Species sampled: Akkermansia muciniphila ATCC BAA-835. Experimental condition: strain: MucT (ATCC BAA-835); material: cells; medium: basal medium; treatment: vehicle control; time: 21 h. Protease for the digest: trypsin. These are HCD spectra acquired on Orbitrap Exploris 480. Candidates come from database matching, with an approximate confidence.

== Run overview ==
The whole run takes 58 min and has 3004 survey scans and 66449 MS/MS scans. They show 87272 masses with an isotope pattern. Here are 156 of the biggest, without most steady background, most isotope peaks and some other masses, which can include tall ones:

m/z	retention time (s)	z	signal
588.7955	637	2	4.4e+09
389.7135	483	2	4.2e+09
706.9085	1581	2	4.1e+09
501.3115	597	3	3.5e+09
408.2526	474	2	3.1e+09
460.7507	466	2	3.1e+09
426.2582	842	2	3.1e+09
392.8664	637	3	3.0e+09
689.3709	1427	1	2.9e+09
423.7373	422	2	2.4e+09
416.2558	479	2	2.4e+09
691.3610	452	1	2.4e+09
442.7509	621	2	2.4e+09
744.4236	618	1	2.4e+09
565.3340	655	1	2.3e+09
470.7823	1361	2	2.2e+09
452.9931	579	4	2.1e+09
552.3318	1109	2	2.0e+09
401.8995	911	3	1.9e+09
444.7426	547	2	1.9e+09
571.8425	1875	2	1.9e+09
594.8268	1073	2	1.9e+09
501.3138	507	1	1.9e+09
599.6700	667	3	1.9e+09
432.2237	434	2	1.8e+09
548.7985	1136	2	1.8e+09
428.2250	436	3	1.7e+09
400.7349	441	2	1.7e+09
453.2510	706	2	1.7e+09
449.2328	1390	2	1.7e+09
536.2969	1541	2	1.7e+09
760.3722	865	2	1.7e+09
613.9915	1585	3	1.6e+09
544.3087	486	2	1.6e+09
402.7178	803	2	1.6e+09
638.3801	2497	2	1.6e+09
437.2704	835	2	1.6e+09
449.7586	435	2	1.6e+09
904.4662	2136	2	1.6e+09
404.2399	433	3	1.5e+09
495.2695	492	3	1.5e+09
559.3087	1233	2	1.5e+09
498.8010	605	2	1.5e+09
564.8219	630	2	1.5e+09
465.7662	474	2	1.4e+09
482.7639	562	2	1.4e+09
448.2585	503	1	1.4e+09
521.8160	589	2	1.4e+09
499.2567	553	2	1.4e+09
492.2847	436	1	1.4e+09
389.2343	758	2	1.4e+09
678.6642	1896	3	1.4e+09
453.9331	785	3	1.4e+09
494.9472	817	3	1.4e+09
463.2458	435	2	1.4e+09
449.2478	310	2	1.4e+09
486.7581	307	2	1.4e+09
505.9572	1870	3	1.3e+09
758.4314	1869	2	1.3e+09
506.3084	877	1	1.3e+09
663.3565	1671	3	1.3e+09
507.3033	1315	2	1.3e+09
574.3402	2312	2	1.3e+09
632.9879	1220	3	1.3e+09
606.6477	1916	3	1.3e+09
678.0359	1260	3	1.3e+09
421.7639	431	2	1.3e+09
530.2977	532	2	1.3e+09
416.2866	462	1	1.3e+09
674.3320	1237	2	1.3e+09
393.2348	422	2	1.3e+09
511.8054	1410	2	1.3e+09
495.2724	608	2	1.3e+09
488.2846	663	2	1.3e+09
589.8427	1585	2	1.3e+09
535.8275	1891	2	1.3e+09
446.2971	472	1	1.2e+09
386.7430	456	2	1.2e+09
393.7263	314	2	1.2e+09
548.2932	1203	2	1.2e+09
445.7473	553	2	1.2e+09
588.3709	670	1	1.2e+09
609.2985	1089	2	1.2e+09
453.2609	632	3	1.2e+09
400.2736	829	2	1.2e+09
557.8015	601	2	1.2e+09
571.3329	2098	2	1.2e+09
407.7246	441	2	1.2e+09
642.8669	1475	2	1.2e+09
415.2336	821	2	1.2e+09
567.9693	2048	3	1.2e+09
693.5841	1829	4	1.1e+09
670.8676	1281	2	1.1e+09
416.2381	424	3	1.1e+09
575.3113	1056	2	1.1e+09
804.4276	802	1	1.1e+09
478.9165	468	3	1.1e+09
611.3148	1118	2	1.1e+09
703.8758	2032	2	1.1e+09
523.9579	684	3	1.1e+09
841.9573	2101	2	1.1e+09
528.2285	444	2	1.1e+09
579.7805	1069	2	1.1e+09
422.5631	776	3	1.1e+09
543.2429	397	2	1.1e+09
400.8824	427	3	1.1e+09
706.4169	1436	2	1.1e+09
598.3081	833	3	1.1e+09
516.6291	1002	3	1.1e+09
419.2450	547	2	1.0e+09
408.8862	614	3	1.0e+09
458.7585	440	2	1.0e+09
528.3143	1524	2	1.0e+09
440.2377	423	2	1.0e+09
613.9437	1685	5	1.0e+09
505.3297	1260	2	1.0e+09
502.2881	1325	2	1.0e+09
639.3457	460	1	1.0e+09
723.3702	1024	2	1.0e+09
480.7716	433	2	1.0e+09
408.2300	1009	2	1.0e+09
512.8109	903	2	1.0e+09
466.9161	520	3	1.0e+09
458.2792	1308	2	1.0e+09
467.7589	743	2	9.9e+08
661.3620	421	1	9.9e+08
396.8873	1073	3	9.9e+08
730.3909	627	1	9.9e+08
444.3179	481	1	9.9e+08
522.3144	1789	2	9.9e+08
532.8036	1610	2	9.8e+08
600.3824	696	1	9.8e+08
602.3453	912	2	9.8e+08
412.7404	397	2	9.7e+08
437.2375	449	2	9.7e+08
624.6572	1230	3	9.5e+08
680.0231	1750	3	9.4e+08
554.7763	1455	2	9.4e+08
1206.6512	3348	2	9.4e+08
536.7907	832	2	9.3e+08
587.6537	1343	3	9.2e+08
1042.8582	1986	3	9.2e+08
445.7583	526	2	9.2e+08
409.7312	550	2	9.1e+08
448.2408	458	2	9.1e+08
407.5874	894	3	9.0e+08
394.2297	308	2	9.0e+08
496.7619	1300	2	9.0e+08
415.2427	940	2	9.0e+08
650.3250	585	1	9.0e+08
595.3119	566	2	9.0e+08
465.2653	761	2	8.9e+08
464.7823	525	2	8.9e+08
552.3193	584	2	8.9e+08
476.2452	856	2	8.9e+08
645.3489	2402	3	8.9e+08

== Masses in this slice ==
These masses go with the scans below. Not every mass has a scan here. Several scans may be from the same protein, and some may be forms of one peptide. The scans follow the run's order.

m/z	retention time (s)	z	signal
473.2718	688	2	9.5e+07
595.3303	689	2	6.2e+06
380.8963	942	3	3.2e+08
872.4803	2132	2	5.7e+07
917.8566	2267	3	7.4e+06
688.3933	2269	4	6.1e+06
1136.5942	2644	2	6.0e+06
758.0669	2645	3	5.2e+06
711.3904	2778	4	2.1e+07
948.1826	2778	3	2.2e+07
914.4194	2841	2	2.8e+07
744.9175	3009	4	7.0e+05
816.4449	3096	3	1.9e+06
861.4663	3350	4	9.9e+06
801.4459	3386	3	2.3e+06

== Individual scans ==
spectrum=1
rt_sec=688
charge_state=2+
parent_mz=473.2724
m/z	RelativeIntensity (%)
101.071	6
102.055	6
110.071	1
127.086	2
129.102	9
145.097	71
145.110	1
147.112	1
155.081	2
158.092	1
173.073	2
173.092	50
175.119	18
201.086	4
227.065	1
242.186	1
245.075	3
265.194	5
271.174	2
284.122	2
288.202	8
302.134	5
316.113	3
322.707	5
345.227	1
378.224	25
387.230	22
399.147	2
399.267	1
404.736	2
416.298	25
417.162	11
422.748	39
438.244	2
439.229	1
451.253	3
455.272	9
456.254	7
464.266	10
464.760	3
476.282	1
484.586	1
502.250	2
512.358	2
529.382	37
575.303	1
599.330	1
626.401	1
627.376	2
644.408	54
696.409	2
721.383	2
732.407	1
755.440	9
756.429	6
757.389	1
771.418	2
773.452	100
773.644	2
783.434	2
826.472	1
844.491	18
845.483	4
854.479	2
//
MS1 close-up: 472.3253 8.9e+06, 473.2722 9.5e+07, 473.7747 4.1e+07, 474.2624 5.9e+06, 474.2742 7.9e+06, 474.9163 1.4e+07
Call: TAEDIKIR
Match probability: 75%
Runners-up: TAEDLKLR (20%)
From: Cell shape-determining protein MreB (mreB, B2UP08)
Assignments, assuming the first: 102.055 is imm(E) | 145.097 is a2 | 155.081 is b2-H2O | 158.092 is y1-NH3 | 173.092 is b2 | 175.119 is y1 | 201.086 is internal AE | 227.065 is internal ED-H2O | 242.186 is internal IK | 245.075 is internal ED | 265.194 is y4++ | 271.174 is y2-NH3 | 284.122 is b3-H2O | 288.202 is y2 | 302.134 is b3 | 316.113 is internal AED | 322.707 is y5++ | 378.224 is y6-H2O++ | 387.230 is y6++ | 399.147 is b4-H2O | 399.267 is y3-NH3 | 416.298 is y3 | 417.162 is b4 | 422.748 is y7++ | 464.266 is parent-H2O++ | 464.760 is parent-NH3++ | 512.358 is y4-NH3 | 529.382 is y4 | 626.401 is y5-H2O | 627.376 is y5-NH3 | 644.408 is y5 | 755.440 is y6-H2O | 756.429 is y6-NH3 | 771.418 is b7 | 773.452 is y6 | 826.472 is y7-H2O | 844.491 is y7

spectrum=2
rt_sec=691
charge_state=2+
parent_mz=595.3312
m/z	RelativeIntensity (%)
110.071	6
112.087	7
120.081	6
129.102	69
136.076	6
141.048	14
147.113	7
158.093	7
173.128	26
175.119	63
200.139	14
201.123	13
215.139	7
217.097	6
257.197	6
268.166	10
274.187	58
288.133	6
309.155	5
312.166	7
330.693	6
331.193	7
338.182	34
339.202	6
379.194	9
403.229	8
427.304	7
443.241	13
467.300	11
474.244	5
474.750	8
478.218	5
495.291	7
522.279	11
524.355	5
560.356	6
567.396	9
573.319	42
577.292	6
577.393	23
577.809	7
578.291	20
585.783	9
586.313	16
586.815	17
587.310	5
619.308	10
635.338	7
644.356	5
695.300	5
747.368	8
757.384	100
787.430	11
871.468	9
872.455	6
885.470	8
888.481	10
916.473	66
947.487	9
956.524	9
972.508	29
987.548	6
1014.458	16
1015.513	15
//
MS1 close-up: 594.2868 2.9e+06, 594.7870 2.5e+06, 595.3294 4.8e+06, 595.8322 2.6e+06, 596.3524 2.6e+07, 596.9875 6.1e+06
Call: TVTIRSEEVR
Match probability: 99%
From: Cell shape-determining protein MreB (mreB, B2UP08)
Assignments: 112.087 is imm(R-NH3) | 158.093 is y1-NH3 | 173.128 is a2 | 175.119 is y1 | 201.123 is b2 | 215.139 is internal TI | 274.187 is y2 | 403.229 is y3 | 586.815 is parent-NH3++ | 619.308 is y5 | 787.430 is b7 | 871.468 is y7-NH3 | 888.481 is y7 | 916.473 is b8 | 972.508 is y8-NH3

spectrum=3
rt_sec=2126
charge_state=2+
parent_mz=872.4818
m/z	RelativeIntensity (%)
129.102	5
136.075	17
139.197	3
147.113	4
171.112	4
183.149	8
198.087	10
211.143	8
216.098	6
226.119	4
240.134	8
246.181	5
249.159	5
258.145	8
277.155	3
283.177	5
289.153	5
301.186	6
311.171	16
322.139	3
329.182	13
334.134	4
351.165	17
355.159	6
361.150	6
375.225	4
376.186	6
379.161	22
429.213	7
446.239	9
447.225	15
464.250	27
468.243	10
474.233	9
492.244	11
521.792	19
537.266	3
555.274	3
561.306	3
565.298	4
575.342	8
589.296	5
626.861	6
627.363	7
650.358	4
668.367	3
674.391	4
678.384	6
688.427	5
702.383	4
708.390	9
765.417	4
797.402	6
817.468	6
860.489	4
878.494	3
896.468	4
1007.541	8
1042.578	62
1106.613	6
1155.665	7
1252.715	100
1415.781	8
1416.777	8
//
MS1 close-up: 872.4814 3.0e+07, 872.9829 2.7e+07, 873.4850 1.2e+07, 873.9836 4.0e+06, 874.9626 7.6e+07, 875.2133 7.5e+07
Call: IGSAYPLPQELSIEVK
Match probability: 99%
From: Cell shape-determining protein MreB (mreB, B2UP08)
Assignments: 129.102 is y1-H2O | 136.075 is imm(Y) | 147.113 is y1 | 171.112 is b2 | 183.149 is internal PL-CO | 198.087 is internal GSA-H2O | 211.143 is internal PL | 216.098 is internal GSA | 226.119 is internal PQ | 240.134 is b3-H2O | 246.181 is y2 | 258.145 is b3 | 301.186 is a4 | 311.171 is b4-H2O | 322.139 is internal SAY | 329.182 is b4 | 355.159 is internal PQE | 375.225 is y3 | 379.161 is internal GSAY | 464.250 is a5 | 468.243 is internal LPQE | 474.233 is b5-H2O | 492.244 is b5 | 521.792 is y9++ | 555.274 is internal PQELS | 561.306 is a6 | 565.298 is internal PLPQE | 575.342 is y5 | 589.296 is b6 | 626.861 is y11++ | 627.363 is y11++ iso1 | 674.391 is a7 | 678.384 is internal PLPQEL | 688.427 is y6 | 702.383 is b7 | 708.390 is y12++ | 817.468 is y7 | 1042.578 is y9 | 1155.665 is y10 | 1252.715 is y11 | 1415.781 is y12 | 1416.777 is y12 iso1

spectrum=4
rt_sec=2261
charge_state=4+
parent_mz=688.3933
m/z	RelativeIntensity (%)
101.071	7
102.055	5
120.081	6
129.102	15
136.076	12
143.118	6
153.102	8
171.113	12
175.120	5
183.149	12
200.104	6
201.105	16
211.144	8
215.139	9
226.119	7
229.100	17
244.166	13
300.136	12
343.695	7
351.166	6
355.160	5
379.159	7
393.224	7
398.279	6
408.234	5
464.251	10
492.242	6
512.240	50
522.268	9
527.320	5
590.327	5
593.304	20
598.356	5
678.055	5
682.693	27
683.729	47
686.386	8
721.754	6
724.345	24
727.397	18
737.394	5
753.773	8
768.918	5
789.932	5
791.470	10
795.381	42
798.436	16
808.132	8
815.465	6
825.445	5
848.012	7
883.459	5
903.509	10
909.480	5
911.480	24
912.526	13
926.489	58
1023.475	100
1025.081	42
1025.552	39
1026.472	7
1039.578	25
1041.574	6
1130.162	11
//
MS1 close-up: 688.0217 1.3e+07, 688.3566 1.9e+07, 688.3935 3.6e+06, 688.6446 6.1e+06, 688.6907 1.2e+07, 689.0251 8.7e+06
Against scan 3, this peptide measures about 1006.60 Da heavier. Recurring here: that scan's b2 and b5. Shifted by that mass, divided by the ion's charge: that scan's y9++ to 1025.081 (y19++ here), y11++ to 1130.162 (y21++ here).
Call: IGSAYPLPQELSIEVKGRDLVAGLPK
Match probability: 90%
From: Cell shape-determining protein MreB (mreB, B2UP08)
Assignments: 101.071 is imm(Q) | 102.055 is imm(E) | 129.102 is y1-H2O | 136.076 is imm(Y) | 143.118 is a2 | 153.102 is b2-H2O | 171.113 is b2 | 244.166 is y2 | 355.160 is internal PQE | 379.159 is internal GSAY | 464.251 is a5 | 492.242 is b5 | 683.729 is y19+++ | 753.773 is y21+++ | 791.470 is y15++ | 808.132 is y22+++ | 848.012 is y16++ | 909.480 is b9-H2O | 912.526 is y17++ | 1025.081 is y19++ | 1130.162 is y21++
Likely interfering peptide: AKVVEAEAQIPMAMAEAFR [z=3] - 175.120 is y1 | 393.224 is y3 | 398.279 is b4 | 522.268 is y4 | 527.320 is b5 | 593.304 is y5 | 598.356 is b6 | 724.345 is y6 | 727.397 is b7 | 795.381 is y7 | 798.436 is b8 | 926.489 is b9 | 1023.475 is y9 | 1039.578 is b10

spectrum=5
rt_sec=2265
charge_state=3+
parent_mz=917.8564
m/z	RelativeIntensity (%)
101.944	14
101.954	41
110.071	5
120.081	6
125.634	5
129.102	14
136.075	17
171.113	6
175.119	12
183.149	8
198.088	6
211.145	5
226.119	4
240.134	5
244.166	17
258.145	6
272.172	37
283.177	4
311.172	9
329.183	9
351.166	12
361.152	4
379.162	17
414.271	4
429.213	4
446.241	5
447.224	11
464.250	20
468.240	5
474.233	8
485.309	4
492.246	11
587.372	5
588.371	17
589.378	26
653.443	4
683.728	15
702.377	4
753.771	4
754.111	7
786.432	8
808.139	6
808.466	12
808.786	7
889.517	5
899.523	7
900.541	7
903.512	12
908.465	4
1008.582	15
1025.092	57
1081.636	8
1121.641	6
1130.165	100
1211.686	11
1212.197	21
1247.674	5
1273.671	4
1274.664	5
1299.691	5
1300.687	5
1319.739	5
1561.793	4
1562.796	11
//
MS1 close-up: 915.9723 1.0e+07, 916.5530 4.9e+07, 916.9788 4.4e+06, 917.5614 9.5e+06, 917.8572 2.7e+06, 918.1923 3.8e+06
Call: IGSAYPLPQELSIEVKGRDLVAGLPK picked at isotope +1
Match probability: 90%
From: Cell shape-determining protein MreB (mreB, B2UP08)
Assignments: 129.102 is y1-H2O | 136.075 is imm(Y) | 171.113 is b2 | 183.149 is internal PL-CO | 211.145 is internal PL | 226.119 is internal PQ | 240.134 is b3-H2O | 244.166 is y2 | 258.145 is b3 | 311.172 is b4-H2O | 329.183 is b4 | 379.162 is internal GSAY | 414.271 is y4 | 464.250 is a5 | 474.233 is b5-H2O | 485.309 is y5 | 492.246 is b5 | 702.377 is b7 | 1008.582 is y10-NH3 | 1025.092 is y19++ | 1081.636 is y20++ | 1121.641 is y21-NH3++ | 1130.165 is y21++ | 1211.686 is y22++ | 1212.197 is y22++ iso1

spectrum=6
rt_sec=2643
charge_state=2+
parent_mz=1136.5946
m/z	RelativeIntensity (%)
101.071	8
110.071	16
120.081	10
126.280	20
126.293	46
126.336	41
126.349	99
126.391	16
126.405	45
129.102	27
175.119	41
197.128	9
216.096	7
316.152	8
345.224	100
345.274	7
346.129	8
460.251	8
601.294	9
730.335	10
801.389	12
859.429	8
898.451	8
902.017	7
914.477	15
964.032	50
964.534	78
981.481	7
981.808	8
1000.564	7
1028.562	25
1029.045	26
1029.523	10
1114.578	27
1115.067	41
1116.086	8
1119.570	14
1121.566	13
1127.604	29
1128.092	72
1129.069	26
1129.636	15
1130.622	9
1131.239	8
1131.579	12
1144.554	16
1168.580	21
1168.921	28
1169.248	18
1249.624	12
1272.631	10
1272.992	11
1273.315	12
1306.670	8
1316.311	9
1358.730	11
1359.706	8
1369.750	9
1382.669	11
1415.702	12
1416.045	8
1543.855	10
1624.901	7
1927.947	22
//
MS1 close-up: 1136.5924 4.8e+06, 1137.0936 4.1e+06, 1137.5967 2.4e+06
Call: SEEVREALTEQLNTIVDAVR
Match probability: 99%
From: Cell shape-determining protein MreB (mreB, B2UP08)
Assignments: 101.071 is imm(Q) | 175.119 is y1 | 345.224 is y3 | 346.129 is b3 | 460.251 is y4 | 601.294 is b5 | 730.335 is b6 | 801.389 is b7 | 898.451 is b16-NH3++ | 964.032 is y17++ | 964.534 is y17++ iso1 | 1000.564 is y9 | 1028.562 is y18++ | 1127.604 is parent-H2O++ | 1128.092 is parent-NH3++ | 1144.554 is b10 | 1272.631 is b11 | 1358.730 is y12 | 1927.947 is b17

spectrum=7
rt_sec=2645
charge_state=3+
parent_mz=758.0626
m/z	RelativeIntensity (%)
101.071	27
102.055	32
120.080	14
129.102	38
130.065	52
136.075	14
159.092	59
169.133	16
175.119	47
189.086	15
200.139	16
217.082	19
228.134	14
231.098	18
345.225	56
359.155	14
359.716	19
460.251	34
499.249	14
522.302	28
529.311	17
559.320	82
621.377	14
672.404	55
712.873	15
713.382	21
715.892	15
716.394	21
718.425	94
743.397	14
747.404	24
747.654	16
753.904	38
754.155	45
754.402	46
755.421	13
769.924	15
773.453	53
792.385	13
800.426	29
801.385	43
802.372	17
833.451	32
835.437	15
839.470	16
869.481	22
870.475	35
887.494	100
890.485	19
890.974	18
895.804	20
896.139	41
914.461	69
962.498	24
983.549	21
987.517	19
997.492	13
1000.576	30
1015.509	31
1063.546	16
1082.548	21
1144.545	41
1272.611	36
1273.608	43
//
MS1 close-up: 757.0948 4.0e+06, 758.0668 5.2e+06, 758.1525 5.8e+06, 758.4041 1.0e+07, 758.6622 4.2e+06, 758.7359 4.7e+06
Same neutral mass as scan 6, at another charge and at about the same time. Recurring here: scan 6's b10, b11, y1, y3, y4 and y9.
Call: SEEVREALTEQLNTIVDAVR
Match probability: 99%
From: Cell shape-determining protein MreB (mreB, B2UP08)
Assignments: 101.071 is imm(Q) | 102.055 is imm(E) | 175.119 is y1 | 189.086 is a2 | 217.082 is b2 | 231.098 is internal TE | 345.225 is y3 | 359.155 is internal TEQ | 460.251 is y4 | 499.249 is b9-H2O++ | 559.320 is y5 | 672.404 is y6 | 773.453 is y7 | 792.385 is b14-NH3++ | 869.481 is y8-H2O | 870.475 is y8-NH3 | 887.494 is y8 | 914.461 is b8 | 983.549 is y9-NH3 | 987.517 is a9 | 997.492 is b9-H2O | 1000.576 is y9 | 1015.509 is b9 | 1144.545 is b10 | 1272.611 is b11 | 1273.608 is b11 iso1
Likely interfering peptide: NIVRELNNEKVDILEWTEDPVTFVR [z=4] - 228.134 is b2 | 522.302 is y4 | 718.425 is y6 | 833.451 is y7 | 839.470 is b7 | 962.498 is y8 | 1063.546 is y9

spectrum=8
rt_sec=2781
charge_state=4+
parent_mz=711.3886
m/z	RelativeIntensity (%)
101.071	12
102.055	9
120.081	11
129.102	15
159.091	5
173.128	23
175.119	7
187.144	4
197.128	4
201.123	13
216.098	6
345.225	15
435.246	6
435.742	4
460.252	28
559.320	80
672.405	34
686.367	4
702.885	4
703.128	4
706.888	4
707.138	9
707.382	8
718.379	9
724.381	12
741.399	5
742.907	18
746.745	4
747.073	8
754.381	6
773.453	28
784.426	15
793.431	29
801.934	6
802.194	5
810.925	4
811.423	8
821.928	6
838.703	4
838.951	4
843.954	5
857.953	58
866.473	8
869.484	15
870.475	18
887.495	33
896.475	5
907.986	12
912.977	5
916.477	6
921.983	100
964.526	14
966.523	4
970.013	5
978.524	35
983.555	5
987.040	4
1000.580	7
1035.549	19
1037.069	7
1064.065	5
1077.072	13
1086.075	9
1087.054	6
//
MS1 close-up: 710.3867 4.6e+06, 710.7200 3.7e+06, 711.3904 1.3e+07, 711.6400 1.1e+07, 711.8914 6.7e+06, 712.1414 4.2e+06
Relative to scan 6, the neutral mass is about 570.35 Da heavier. Shared peaks include scan 6's y1, y3, y4 and y9. Shifted by that mass: that scan's b3 to 916.477 (b8 here).
Call: TVTIRSEEVREALTEQLNTIVDAVR
Match probability: 99%
From: Cell shape-determining protein MreB (mreB, B2UP08)
Assignments: 101.071 is imm(Q) | 102.055 is imm(E) | 173.128 is a2 | 175.119 is y1 | 201.123 is b2 | 216.098 is internal NT | 345.225 is y3 | 435.246 is y8-H2O++ | 435.742 is y8-NH3++ | 460.252 is y4 | 559.320 is y5 | 672.405 is y6 | 686.367 is b12++ | 706.888 is parent-H2O++++ | 707.138 is parent-NH3++++ | 707.382 is parent-NH3++++ iso1 | 724.381 is b19+++ | 742.907 is b13++ | 773.453 is y7 | 784.426 is b14-H2O++ | 793.431 is b14++ | 857.953 is b15++ | 869.484 is y8-H2O | 870.475 is y8-NH3 | 887.495 is y8 | 912.977 is b16-H2O++ | 916.477 is b8 | 921.983 is b16++ | 970.013 is b17-NH3++ | 978.524 is b17++ | 983.555 is y9-NH3 | 1000.580 is y9 | 1035.549 is b18++ | 1077.072 is b19-H2O++ | 1086.075 is b19++

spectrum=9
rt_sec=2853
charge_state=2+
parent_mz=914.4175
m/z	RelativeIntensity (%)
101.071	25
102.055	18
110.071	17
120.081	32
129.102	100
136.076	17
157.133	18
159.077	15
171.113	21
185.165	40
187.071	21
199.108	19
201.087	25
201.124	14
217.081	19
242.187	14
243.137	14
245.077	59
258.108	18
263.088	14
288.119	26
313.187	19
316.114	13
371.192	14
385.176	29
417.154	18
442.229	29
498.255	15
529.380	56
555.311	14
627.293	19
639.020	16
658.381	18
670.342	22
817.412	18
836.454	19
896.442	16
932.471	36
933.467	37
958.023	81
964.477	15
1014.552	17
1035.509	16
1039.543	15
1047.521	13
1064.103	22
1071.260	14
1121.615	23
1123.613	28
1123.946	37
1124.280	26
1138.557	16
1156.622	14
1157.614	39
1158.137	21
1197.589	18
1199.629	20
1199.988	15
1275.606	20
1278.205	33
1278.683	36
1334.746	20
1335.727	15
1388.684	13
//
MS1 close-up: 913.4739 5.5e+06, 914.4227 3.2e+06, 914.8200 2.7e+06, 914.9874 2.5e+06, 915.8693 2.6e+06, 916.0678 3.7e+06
Call: ALQELDFFTNVTDAED
Match probability: 90%
From: Cell shape-determining protein MreB (mreB, B2UP08)
Assignments: 101.071 is imm(Q) | 102.055 is imm(E) | 120.081 is imm(F) | 157.133 is a2 | 245.077 is y2-H2O | 263.088 is y2 | 313.187 is b3 | 316.114 is y3-H2O | 442.229 is b4 | 555.311 is b5 | 670.342 is b6 | 817.412 is b7 | 964.477 is b8 | 1047.521 is b9-H2O

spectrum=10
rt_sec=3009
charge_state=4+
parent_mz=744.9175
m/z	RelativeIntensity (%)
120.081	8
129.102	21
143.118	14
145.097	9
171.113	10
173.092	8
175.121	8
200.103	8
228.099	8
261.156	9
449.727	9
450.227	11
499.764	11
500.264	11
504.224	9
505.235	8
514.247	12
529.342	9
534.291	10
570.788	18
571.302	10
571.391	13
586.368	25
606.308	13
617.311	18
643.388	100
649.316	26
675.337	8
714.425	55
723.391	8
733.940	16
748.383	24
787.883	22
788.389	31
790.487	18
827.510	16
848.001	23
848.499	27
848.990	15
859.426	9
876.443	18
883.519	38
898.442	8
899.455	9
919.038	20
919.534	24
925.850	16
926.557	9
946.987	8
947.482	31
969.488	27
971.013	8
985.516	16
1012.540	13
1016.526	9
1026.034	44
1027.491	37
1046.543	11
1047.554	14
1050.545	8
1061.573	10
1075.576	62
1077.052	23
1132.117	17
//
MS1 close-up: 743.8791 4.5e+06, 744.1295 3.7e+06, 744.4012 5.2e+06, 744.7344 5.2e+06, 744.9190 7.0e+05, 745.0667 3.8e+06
Call: TTLERCPPELAADLVDRGIVLAGGGALLR
Match probability: 99%
From: Cell shape-determining protein MreB (mreB, B2UP08)
Assignments: 175.121 is y1 | 449.727 is b8++ | 450.227 is b8++ iso1 | 514.247 is b9++ | 529.342 is y5 | 570.788 is b10++ | 586.368 is y6 | 606.308 is b11++ | 643.388 is y7 | 714.425 is y8 | 733.940 is y15++ | 790.487 is y16++ | 827.510 is y9 | 848.001 is y17++ | 848.499 is y17++ iso1 | 883.519 is y18++ | 898.442 is b8 | 919.038 is y19++ | 919.534 is y19++ iso1 | 969.488 is b18++ | 1026.034 is b19++ | 1027.491 is b9 | 1075.576 is b20++ | 1132.117 is b21++
Likely interfering peptide: GIPFMQIPTTVVAQVDSSVGGK [z=3] - 171.113 is b2 | 261.156 is y3 | 534.291 is y6 | 649.316 is y7 | 748.383 is y8 | 876.443 is y9 | 947.482 is y10 | 985.516 is b9 | 1046.543 is y11

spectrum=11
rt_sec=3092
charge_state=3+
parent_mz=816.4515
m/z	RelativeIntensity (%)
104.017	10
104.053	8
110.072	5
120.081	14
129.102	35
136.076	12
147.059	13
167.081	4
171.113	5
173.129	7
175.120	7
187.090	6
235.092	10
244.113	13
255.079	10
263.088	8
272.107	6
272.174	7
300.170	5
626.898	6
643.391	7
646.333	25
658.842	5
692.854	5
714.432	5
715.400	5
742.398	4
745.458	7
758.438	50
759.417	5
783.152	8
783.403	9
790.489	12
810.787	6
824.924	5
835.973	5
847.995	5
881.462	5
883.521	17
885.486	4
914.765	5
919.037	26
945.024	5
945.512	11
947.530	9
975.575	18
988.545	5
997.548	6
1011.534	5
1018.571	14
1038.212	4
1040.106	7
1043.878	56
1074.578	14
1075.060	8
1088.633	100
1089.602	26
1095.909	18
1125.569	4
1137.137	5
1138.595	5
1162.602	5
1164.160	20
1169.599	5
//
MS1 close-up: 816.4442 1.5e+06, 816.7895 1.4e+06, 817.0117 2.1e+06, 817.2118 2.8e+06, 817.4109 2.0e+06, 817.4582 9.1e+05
Call: C[Propionamide]PPELAADLVDRGIVLAGGGALLR
Match probability: 40%
From: Cell shape-determining protein MreB (mreB, B2UP08), if the peptide is right
Assignments: 147.059 is a1 | 175.120 is y1 | 244.113 is a2 | 272.107 is b2 | 626.898 is y13++ | 643.391 is y7 | 714.432 is y8 | 758.438 is y23+++ | 790.489 is y16++ | 810.787 is parent-NH3+++ | 847.995 is y17++ | 883.521 is y18++ | 919.037 is y19++ | 975.575 is y20++ | 1040.106 is y21++ | 1088.633 is y22++ | 1137.137 is b23++

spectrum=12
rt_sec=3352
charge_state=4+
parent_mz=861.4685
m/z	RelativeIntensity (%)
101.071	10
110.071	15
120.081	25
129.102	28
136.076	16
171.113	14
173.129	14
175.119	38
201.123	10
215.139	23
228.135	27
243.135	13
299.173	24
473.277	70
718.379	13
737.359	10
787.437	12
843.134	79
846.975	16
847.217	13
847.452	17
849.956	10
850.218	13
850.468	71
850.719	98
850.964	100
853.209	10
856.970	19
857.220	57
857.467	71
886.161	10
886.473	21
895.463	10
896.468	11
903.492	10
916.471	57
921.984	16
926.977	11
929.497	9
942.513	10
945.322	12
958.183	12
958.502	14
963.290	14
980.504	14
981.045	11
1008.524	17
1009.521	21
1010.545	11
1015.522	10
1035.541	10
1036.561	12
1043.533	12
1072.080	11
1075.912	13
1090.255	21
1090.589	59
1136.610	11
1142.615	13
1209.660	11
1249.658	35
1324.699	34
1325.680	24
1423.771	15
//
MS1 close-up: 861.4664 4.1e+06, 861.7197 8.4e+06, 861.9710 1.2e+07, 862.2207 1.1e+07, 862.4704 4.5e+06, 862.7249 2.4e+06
Against scan 8, the neutral mass is about 600.32 Da heavier. Shared peaks include that scan's b2, b8, b16++, b18++ and y1.
Call: TVTIRSEEVREALTEQLNTIVDAVRTTLER
Match probability: 90%
From: Cell shape-determining protein MreB (mreB, B2UP08)
Assignments: 101.071 is imm(Q) | 171.113 is internal AV | 173.129 is a2 | 175.119 is y1 | 201.123 is b2 | 215.139 is internal TI | 228.135 is internal LN | 243.135 is internal LE | 473.277 is y8++ | 787.437 is b7 | 843.134 is y22+++ | 856.970 is parent-H2O++++ | 857.220 is parent-NH3++++ | 857.467 is y7-NH3 | 886.161 is y23+++ | 916.471 is b8 | 921.984 is b16++ | 929.497 is y16++ | 958.183 is y25+++ | 1015.522 is b9 | 1035.541 is b18++ | 1036.561 is y18++ | 1043.533 is y9-NH3 | 1072.080 is y19++ | 1090.255 is b29+++ | 1090.589 is b29+++ iso1 | 1136.610 is y20++ | 1142.615 is b20++ | 1249.658 is b22++ | 1325.680 is b24-H2O++

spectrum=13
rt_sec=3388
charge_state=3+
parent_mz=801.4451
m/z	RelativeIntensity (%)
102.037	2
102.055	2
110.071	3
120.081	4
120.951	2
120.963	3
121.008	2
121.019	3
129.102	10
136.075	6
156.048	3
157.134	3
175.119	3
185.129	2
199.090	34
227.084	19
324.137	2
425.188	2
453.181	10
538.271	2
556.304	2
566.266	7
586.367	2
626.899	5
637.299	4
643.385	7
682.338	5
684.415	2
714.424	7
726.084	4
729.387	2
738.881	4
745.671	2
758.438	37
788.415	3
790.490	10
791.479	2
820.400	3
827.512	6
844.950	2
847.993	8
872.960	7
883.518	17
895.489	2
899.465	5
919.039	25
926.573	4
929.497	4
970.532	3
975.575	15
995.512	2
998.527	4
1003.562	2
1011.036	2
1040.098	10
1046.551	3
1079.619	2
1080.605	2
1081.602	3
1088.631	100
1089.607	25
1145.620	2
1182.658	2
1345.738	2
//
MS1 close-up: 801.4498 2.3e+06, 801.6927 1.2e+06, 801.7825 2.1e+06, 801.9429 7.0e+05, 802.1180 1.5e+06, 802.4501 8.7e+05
Compared with scan 10, this peptide measures about 574.33 Da lighter. Recurring here: scan 10's y6, y7, y8, y9, y16++, y17++, y18++ and y19++. Moved by the same mass, divided by the ion's charge: that scan's b18++ to 682.338 (b13++ here), b19++ to 738.881 (b14++ here), b20++ to 788.415 (b15++ here), b21++ to 844.950 (b16++ here).
Call: [Delta:H(2)C(2)]-CPPELAADLVDRGIVLAGGGALLR
Match probability: 85%
From: Cell shape-determining protein MreB (mreB, B2UP08)
Assignments: 102.037 is a1 | 102.055 is imm(E) | 157.134 is internal LA-CO | 175.119 is y1 | 185.129 is internal LA | 199.090 is a2 | 227.084 is b2 | 324.137 is b3 | 425.188 is a4 | 453.181 is b4 | 538.271 is a5 | 566.266 is b5 | 586.367 is y6 | 626.899 is y13++ | 637.299 is b6 | 643.385 is y7 | 682.338 is b13++ | 684.415 is y14++ | 714.424 is y8 | 726.084 is y22+++ | 738.881 is b14++ | 758.438 is y23+++ | 788.415 is b15++ | 790.490 is y16++ | 827.512 is y9 | 844.950 is b16++ | 847.993 is y17++ | 883.518 is y18++ | 919.039 is y19++ | 926.573 is y10 | 975.575 is y20++ | 1040.098 is y21++ | 1079.619 is y22-H2O++ | 1088.631 is y22++

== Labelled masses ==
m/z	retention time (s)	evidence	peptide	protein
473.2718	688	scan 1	TAEDIKIR (I or L uncertain)	mreB
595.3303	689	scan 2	TVTIRSEEVR	mreB
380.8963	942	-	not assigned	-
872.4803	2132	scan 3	IGSAYPLPQELSIEVK	mreB
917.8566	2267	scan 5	IGSAYPLPQELSIEVKGRDLVAGLPK picked at isotope +1	mreB
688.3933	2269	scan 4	IGSAYPLPQELSIEVKGRDLVAGLPK	mreB
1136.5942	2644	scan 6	SEEVREALTEQLNTIVDAVR	mreB
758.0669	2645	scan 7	SEEVREALTEQLNTIVDAVR	mreB
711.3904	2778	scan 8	TVTIRSEEVREALTEQLNTIVDAVR	mreB
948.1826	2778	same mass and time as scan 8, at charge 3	TVTIRSEEVREALTEQLNTIVDAVR	mreB
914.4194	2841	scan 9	ALQELDFFTNVTDAED	mreB
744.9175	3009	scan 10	TTLERCPPELAADLVDRGIVLAGGGALLR	mreB
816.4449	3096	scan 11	C[Propionamide]PPELAADLVDRGIVLAGGGALLR (only a guess)	mreB, if the peptide is right
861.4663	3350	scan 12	TVTIRSEEVREALTEQLNTIVDAVRTTLER	mreB
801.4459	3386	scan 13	[Delta:H(2)C(2)]-CPPELAADLVDRGIVLAGGGALLR	mreB

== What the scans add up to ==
- Scans 1, 2, 3, 4, 5, 6, 7, 8, 9, 10, 12 and 13: 10 peptides of Cell shape-determining protein MreB (mreB, B2UP08). These scans cover residues 210-297 and 328-343 of its 343 residues. Scan 11 may belong here too.